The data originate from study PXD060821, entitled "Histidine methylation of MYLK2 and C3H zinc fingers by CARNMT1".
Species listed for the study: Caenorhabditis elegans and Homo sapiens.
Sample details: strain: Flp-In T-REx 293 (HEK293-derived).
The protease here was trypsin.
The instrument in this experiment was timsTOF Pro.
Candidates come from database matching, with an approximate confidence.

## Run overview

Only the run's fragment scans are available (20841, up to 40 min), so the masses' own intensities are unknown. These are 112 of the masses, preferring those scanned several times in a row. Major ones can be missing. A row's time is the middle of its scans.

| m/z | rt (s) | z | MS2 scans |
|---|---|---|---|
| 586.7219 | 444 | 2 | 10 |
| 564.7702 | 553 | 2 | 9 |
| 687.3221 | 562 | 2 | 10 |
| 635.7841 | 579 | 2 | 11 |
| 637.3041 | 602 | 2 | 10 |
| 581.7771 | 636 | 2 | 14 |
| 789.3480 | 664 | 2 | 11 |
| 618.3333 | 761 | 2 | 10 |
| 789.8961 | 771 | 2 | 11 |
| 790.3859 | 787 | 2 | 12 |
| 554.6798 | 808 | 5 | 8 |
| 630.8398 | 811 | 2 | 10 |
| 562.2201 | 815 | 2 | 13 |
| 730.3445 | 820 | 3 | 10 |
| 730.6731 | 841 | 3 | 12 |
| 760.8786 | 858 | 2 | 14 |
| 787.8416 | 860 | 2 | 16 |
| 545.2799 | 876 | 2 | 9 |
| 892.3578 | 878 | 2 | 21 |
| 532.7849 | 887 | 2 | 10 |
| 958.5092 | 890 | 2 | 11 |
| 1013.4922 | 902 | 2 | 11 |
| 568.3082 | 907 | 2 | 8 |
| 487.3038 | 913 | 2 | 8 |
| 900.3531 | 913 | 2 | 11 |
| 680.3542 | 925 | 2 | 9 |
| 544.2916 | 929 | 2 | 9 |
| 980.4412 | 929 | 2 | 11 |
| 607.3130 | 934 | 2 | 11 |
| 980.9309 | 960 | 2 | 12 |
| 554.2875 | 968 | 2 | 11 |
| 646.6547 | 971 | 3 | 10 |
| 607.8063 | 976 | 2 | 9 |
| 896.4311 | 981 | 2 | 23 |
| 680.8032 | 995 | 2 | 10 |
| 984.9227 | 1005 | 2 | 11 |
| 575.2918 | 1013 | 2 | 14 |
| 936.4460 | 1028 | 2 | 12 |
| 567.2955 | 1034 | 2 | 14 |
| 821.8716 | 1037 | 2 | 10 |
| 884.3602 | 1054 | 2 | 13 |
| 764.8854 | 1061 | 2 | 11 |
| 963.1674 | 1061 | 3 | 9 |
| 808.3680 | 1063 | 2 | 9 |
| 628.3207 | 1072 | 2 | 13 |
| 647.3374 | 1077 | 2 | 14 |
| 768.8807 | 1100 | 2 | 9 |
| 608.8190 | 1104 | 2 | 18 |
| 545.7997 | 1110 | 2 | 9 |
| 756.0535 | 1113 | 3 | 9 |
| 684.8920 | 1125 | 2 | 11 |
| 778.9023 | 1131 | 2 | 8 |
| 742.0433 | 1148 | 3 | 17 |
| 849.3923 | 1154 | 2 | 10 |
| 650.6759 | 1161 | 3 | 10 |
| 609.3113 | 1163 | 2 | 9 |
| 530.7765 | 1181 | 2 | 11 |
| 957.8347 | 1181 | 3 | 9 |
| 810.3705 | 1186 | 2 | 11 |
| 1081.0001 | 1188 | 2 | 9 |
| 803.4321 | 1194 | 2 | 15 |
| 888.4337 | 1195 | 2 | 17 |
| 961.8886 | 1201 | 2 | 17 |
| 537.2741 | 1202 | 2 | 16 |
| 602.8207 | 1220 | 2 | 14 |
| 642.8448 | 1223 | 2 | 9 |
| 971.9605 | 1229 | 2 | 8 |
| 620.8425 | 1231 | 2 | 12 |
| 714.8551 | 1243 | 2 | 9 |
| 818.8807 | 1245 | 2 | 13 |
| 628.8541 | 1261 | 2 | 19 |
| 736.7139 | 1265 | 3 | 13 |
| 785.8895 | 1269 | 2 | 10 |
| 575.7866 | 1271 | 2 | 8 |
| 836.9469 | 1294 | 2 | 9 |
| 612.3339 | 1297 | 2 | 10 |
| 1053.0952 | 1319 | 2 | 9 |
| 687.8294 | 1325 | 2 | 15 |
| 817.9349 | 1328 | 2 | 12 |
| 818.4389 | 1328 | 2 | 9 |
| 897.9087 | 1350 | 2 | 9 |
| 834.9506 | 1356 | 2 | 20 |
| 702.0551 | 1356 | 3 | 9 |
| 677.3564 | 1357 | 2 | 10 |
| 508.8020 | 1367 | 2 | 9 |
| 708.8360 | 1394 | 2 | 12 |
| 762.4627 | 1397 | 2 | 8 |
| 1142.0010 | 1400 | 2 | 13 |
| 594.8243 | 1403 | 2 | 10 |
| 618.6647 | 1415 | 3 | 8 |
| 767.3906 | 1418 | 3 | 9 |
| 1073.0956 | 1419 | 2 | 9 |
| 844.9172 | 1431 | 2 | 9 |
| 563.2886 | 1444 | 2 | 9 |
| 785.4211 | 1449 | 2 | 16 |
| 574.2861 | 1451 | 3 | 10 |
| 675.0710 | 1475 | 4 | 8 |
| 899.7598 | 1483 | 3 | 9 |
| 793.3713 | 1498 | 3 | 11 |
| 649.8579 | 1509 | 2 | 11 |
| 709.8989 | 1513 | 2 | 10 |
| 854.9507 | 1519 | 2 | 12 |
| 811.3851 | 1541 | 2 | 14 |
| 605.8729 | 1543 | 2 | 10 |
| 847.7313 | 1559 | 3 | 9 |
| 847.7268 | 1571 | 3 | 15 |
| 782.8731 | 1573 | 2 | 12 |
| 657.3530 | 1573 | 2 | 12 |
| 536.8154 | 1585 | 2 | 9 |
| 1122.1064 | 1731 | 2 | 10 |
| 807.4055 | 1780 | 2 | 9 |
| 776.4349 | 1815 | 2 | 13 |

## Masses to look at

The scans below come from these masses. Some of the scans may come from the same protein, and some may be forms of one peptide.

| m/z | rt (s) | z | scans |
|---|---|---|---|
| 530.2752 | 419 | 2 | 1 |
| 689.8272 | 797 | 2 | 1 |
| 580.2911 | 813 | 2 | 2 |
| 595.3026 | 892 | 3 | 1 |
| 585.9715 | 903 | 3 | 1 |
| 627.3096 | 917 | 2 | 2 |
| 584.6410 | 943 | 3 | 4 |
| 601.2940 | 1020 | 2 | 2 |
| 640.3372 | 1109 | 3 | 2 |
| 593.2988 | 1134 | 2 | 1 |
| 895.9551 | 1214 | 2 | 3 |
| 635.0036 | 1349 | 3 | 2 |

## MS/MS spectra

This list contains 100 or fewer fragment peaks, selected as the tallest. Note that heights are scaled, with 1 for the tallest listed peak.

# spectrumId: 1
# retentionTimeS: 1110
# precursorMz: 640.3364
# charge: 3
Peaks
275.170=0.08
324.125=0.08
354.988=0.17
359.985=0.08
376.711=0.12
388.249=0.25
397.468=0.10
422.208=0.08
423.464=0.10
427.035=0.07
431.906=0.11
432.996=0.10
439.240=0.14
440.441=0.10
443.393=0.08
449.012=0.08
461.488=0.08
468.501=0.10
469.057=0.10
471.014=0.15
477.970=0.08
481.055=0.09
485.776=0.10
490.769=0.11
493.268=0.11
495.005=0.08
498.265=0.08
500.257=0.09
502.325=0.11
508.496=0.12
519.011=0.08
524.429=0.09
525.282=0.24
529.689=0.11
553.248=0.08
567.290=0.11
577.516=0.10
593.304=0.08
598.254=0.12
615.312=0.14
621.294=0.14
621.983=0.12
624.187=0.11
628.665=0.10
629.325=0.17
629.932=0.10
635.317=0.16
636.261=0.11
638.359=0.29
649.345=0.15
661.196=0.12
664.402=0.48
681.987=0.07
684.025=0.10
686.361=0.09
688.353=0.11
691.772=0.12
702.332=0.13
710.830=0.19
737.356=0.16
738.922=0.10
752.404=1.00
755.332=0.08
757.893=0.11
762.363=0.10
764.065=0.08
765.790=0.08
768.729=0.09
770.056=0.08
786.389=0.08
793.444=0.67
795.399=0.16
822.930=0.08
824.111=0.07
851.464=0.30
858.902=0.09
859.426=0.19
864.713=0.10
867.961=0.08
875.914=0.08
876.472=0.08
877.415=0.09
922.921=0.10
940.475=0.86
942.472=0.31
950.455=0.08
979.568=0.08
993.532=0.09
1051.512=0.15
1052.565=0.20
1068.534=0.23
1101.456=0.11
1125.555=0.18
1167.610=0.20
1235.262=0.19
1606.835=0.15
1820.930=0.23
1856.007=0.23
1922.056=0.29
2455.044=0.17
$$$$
Fragment ions:
  275.170 y2 +QK
  388.249 y3 +L
  664.402 y5 +YL
  793.444 y6 +E
  940.475 y7 +M(ox)
  1068.534 y8 +Q
  1167.610 y9 +V
  525.282 b5
  638.359 b6 +L
  752.404 b7 +N
  376.711 b7^2
  851.464 b8 +V
  822.930 b14^2
  1051.512 y8-NH3
Assignment: KGQPNLNVQM(ox)EYLLQK (0.99)

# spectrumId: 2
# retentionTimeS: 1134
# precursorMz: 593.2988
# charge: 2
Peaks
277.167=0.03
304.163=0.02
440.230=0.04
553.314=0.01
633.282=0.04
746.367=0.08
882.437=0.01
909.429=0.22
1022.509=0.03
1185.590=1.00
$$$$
Fragment ions:
  304.163 y2 +ER
  633.282 y5 +AEE
  746.367 y6 +L
  909.429 y7 +Y
  1022.509 y8 +L
  277.167 b2 +(+26)-HL
  440.230 b3 +Y
  553.314 b4 +L
  882.437 b7 +AEE
  1185.590 prec
Assignment: (+26)-HLYLAEEER (0.85)

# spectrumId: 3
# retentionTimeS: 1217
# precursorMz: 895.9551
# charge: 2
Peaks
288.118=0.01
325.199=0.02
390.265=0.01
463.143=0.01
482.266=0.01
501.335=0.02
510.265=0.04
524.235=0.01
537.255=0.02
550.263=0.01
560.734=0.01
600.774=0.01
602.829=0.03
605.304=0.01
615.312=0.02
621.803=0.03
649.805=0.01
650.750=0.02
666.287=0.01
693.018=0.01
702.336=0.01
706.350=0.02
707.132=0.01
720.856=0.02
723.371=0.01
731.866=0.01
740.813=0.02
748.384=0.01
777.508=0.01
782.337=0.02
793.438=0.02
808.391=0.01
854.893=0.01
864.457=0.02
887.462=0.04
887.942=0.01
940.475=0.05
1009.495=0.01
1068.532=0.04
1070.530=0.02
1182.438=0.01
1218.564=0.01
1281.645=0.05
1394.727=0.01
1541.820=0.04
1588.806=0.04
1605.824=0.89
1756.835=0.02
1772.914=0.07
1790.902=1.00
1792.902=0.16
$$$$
Against scan 1, this peptide measures about 128.09 Da lighter. Shared peaks include scan 1's y6, y7 and y8. Moved by the same mass: that scan's b6 to 510.265 (b5 here), b8 to 723.371 (b7 here).
Fragment ions:
  501.335 y4
  793.438 y6 +EY
  940.475 y7 +M(ox)
  1068.532 y8 +Q
  1281.645 y10 +NV
  1394.727 y11 +L
  1605.824 y13 +PN
  510.265 b5
  723.371 b7 +NV
  1541.820 y13-CH4SO
  1588.806 y13-NH3
  706.350 b7-NH3
  482.266 a5
  1790.902 prec
Assignment: GQPNLNVQM(ox)EYLLQK (0.99)

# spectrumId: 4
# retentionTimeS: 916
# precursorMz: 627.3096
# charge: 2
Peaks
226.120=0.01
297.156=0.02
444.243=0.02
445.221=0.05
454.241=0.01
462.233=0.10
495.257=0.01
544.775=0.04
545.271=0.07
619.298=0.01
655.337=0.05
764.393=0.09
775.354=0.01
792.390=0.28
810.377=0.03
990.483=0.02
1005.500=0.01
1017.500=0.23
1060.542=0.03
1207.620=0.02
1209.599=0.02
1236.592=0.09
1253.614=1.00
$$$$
Fragment ions:
  462.233 y4
  810.377 y7 +PNH
  444.243 b3 +TWR
  655.337 b5 +PN
  792.390 b6 +H
  445.221 b7^2 +P
  1017.500 b8 +Q
  544.775 b9^2 +A
  775.354 b6-NH3
  764.393 a6
  1253.614 prec
  297.156 internal PQA
Assignment: TWRPNHPQAF (0.99)

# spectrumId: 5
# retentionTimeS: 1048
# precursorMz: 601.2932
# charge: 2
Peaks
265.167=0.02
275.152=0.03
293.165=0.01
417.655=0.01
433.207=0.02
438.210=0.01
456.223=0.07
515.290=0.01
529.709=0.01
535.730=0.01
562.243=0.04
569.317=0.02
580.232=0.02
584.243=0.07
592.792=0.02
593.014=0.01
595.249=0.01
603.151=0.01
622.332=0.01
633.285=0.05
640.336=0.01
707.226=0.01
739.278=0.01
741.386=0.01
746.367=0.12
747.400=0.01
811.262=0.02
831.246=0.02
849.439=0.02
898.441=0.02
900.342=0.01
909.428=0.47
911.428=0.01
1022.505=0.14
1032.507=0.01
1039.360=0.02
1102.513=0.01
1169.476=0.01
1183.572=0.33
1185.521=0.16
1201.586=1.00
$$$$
Compared with scan 2, this peptide measures about 15.99 Da heavier. Recurring here: that scan's y5, y6, y7 and y8. Moved by the same mass: that scan's b3 to 456.223, b4 to 569.317, b7 to 898.441.
Fragment ions:
  433.207 y3 +EER
  562.243 y4 +E
  633.285 y5 +A
  746.367 y6 +L
  909.428 y7 +Y
  1022.505 y8 +L
  293.165 b2 +(ac)-HL
  456.223 b3 +Y
  569.317 b4 +L
  640.336 b5 +A
  898.441 b7 +EE
  275.152 b2-H2O
  438.210 b3-H2O
  622.332 b5-H2O
  265.167 a2
  592.792 prec-NH3^2
  1201.586 prec
Assignment: (ac)-HLYLAEEER (0.85)

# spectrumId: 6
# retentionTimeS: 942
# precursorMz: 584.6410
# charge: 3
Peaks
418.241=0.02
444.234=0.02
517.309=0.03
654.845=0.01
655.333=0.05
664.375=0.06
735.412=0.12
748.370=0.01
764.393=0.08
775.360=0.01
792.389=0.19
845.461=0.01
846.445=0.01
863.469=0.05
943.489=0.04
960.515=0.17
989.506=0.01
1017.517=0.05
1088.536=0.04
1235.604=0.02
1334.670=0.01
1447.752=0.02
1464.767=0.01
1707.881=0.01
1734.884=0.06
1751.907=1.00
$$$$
Relative to scan 4, the neutral mass is about 498.30 Da heavier. Recurring here: scan 4's b3, b5 and b6. Shifted by that mass: scan 4's y4 to 960.515 (y9 here).
Fragment ions:
  418.241 y4
  517.309 y5 +V
  664.375 y6 +F
  735.412 y7 +A
  863.469 y8 +Q
  960.515 y9 +P
  654.845 y12^2 +PNH
  1464.767 y13 +R
  444.234 b3 +TWR
  655.333 b5 +PN
  792.389 b6 +H
  1088.536 b9 +PQA
  1235.604 b10 +F
  1334.670 b11 +V
  845.461 y8-H2O
  846.445 y8-NH3
  943.489 y9-NH3
  1447.752 y13-NH3
  775.360 b6-NH3
  764.393 a6
  1751.907 prec
Assignment: TWRPNHPQAFVGSVR (0.99)

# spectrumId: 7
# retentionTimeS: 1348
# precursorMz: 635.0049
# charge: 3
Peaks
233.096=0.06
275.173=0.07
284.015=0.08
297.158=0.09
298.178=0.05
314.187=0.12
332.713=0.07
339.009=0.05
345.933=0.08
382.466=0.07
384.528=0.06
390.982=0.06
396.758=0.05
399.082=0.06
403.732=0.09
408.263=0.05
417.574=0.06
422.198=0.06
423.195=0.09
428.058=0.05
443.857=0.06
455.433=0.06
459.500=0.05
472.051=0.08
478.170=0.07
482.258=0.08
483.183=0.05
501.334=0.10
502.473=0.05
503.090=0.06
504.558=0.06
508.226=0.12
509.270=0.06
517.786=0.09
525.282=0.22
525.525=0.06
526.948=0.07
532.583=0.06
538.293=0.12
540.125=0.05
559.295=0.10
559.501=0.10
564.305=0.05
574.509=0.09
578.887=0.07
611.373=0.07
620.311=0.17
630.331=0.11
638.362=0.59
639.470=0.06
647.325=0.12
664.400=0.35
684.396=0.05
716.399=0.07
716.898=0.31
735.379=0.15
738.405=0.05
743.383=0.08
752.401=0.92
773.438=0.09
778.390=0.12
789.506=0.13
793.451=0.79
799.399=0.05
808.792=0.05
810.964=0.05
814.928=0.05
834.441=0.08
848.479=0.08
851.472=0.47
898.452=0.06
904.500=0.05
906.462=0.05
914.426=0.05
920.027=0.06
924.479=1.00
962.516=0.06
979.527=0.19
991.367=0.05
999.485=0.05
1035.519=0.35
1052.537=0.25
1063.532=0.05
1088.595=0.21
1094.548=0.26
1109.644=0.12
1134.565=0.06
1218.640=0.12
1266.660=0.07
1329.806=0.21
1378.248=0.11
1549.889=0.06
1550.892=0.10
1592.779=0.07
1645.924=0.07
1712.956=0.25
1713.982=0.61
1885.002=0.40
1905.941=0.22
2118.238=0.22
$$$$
Relative to scan 1, the neutral mass is about 15.99 Da lighter. Shared peaks include that scan's b5, b6, b7, b8, y2, y5 and y6. Shifted by that mass, divided by the ion's charge: scan 1's b14^2 to 814.928, y7 to 924.479, y8 to 1052.537.
Fragment ions:
  275.173 y2 +QK
  501.334 y4 +LL
  664.400 y5 +Y
  793.451 y6 +E
  924.479 y7 +M
  1052.537 y8 +Q
  314.187 b3 +KGQ
  525.282 b5 +PN
  638.362 b6 +L
  752.401 b7 +N
  851.472 b8 +V
  979.527 b9 +Q
  620.311 b11^2 +ME
  814.928 b14^2 +YLL
  906.462 y7-H2O
  1035.519 y8-NH3
  1134.565 y9-NH3
  297.158 b3-NH3
  735.379 b7-NH3
  834.441 b8-NH3
  962.516 b9-NH3
Assignment: KGQPNLNVQMEYLLQK (0.99)

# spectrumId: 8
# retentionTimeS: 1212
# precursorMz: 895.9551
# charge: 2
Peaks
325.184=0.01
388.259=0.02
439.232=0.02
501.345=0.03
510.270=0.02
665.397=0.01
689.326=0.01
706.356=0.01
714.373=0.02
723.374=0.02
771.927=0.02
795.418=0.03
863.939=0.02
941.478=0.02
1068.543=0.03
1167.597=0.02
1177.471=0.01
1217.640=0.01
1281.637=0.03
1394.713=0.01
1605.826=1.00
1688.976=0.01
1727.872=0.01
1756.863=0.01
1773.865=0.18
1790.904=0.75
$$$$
Same precursor as scan 3 and at about the same time. Recurring here: scan 3's b5, b7, y4, y8, y10, y11 and y13.
Fragment ions:
  388.259 y3 +LQK
  501.345 y4 +L
  1068.543 y8
  1167.597 y9 +V
  1281.637 y10 +N
  1394.713 y11 +L
  1605.826 y13 +PN
  510.270 b5
  723.374 b7 +NV
  706.356 b7-NH3
  1790.904 prec
  325.184 internal PNL
  439.232 internal PNLN
Assignment: GQPNLNVQM(ox)EYLLQK (0.99)

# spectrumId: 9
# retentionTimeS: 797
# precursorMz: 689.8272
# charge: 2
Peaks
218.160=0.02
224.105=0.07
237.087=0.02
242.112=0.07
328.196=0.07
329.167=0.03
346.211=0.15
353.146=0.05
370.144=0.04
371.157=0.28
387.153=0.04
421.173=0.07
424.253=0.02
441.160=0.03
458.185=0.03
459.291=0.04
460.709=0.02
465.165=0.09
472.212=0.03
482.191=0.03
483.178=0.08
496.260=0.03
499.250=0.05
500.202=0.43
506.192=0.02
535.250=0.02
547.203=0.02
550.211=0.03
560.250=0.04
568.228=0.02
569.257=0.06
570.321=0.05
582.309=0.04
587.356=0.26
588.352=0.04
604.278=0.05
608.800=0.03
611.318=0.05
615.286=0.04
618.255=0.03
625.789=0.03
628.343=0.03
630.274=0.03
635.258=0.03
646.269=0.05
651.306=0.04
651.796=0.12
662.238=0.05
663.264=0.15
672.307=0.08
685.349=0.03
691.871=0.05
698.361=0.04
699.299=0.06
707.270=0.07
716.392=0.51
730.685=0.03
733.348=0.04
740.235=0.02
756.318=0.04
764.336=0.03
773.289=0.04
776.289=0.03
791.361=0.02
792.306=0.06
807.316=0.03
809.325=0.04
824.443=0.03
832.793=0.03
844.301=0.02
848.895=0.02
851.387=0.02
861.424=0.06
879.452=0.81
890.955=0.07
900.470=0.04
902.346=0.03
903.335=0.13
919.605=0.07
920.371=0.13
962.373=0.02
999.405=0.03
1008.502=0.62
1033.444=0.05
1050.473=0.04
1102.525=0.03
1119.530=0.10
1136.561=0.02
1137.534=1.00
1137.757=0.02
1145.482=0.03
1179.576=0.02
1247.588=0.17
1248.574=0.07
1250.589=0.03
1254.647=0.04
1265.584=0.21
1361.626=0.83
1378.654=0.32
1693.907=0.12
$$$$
Fragment ions:
  346.211 y3 +QAK
  459.291 y4 +I
  587.356 y5 +Q
  716.392 y6 +E
  879.452 y7 +Y
  1008.502 y8 +E
  1137.534 y9 +E
  1265.584 y10 +Q
  242.112 b2 +(ac)-AQ
  371.157 b3 +E
  500.202 b4 +E
  663.264 b5 +Y
  792.306 b6 +E
  920.371 b7 +Q
  1033.444 b8 +I
  328.196 y3-H2O
  570.321 y5-NH3
  1119.530 y9-H2O
  1247.588 y10-H2O
  1248.574 y10-NH3
  224.105 b2-H2O
  353.146 b3-H2O
  482.191 b4-H2O
  483.178 b4-NH3
  902.346 b7-H2O
  903.335 b7-NH3
  1378.654 prec
  387.153 internal QEE
  421.173 internal YEQ
  499.250 internal EQIQ
Assignment: (ac)-AQEEYEQIQAK (0.85)

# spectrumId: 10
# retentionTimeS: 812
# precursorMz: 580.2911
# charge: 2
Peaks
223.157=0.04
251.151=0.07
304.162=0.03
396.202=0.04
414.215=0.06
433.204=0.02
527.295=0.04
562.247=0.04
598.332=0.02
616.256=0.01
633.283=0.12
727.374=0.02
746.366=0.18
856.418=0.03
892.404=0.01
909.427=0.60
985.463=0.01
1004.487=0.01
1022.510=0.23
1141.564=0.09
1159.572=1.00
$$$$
Relative to scan 2, this peptide measures about 26.02 Da lighter. Shared peaks include scan 2's y2, y5, y6, y7 and y8. Moved by the same mass: scan 2's b2 to 251.151, b3 to 414.215, b4 to 527.295, b7 to 856.418.
Fragment ions:
  304.162 y2 +ER
  433.204 y3 +E
  562.247 y4 +E
  633.283 y5 +A
  746.366 y6 +L
  909.427 y7 +Y
  1022.510 y8 +L
  251.151 b2 +HL
  414.215 b3 +Y
  527.295 b4 +L
  598.332 b5 +A
  727.374 b6 +E
  856.418 b7 +E
  985.463 b8 +E
  616.256 y5-NH3
  892.404 y7-NH3
  1004.487 y8-H2O
  396.202 b3-H2O
  223.157 a2
  1159.572 prec
Assignment: HLYLAEEER (0.99)

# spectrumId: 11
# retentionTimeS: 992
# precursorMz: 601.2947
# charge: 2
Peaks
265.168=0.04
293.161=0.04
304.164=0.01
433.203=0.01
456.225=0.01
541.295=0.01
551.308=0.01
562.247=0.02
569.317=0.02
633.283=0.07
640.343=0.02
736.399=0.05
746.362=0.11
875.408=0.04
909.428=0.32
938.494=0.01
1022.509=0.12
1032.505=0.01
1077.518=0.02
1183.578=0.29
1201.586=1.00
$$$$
Same precursor as scan 5. Recurring here: scan 5's b3, b5, y3, y4, y5, y6, y7 and y8.
Fragment ions:
  304.164 y2 +ER
  433.203 y3 +E
  562.247 y4 +E
  633.283 y5 +A
  746.362 y6 +L
  909.428 y7 +Y
  1022.509 y8 +L
  293.161 b2 +(ac)-HL
  456.225 b3 +Y
  640.343 b5 +LA
  265.168 a2
  1201.586 prec
Assignment: (ac)-HLYLAEEER (0.90)

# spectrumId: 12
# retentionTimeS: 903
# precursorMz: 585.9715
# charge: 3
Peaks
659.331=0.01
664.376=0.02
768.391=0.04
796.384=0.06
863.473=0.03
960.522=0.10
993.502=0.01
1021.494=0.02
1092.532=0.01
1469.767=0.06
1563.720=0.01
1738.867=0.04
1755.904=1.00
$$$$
Fragment ions:
  664.376 y6
  863.473 y8 +QA
  960.522 y9 +P
  659.331 b5
  796.384 b6 +H
  1021.494 b8 +PQ
  1092.532 b9 +A
  768.391 a6
  993.502 a8
  1755.904 prec
Assignment: TW(kyn)RPNHPQAFVGSVR (0.35)

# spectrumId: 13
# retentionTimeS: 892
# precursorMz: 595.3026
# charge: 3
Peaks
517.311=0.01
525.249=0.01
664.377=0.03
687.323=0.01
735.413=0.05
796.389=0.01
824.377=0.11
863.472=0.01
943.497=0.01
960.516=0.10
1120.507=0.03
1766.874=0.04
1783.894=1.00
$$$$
Fragment ions:
  517.311 y5
  664.377 y6 +F
  735.413 y7 +A
  863.472 y8 +Q
  960.516 y9 +P
  687.323 b5
  824.377 b6 +H
  525.249 b8^2 +PQ
  943.497 y9-NH3
  796.389 b14-H2O^2
  1783.894 prec
Assignment: TW(diox)RPNHPQAFVGSVR (0.35)

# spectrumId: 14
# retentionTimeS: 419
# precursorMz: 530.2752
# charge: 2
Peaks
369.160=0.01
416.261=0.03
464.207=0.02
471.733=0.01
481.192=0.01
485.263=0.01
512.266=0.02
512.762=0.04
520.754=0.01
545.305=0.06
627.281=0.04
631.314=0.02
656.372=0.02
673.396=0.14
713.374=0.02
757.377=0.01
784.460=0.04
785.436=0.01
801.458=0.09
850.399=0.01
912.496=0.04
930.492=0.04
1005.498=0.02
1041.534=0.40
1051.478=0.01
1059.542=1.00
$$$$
Fragment ions:
  416.261 y3 +LQR
  545.305 y4 +E
  673.396 y5 +K
  801.458 y6 +Q
  930.492 y7 +E
  757.377 b6
  656.372 y5-NH3
  912.496 y7-H2O
  1059.542 prec
Assignment: EEQKELQR (0.99)

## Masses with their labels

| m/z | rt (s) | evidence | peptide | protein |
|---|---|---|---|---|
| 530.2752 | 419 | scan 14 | EEQKELQR | NOSIP |
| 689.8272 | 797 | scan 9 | (ac)-AQEEYEQIQAK | CCDC59 |
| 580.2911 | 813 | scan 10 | HLYLAEEER | CCDC59 |
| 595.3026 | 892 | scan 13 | TW(diox)RPNHPQAFVGSVR (only a guess) | CCDC59, if the peptide is right |
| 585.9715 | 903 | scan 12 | TW(kyn)RPNHPQAFVGSVR (only a guess) | CCDC59, if the peptide is right |
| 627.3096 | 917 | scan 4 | TWRPNHPQAF | CCDC59 |
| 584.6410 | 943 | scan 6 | TWRPNHPQAFVGSVR | CCDC59 |
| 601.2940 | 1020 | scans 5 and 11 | (ac)-HLYLAEEER | CCDC59 |
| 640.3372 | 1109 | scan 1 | KGQPNLNVQM(ox)EYLLQK | CCDC59 |
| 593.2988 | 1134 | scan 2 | (+26)-HLYLAEEER | CCDC59 |
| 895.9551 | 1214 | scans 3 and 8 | GQPNLNVQM(ox)EYLLQK | CCDC59 |
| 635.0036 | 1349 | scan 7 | KGQPNLNVQMEYLLQK | CCDC59 |

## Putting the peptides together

- Scans 1, 2, 3, 4, 5, 6, 7, 8, 9, 10 and 11: 6 peptides of Thyroid transcription factor 1-associated protein 26 (CCDC59, Q9P031, Homo sapiens). These scans cover residues 36-50, 95-103, 172-182 and 221-236 of its 241 residues. Scans 12 and 13 may belong here too.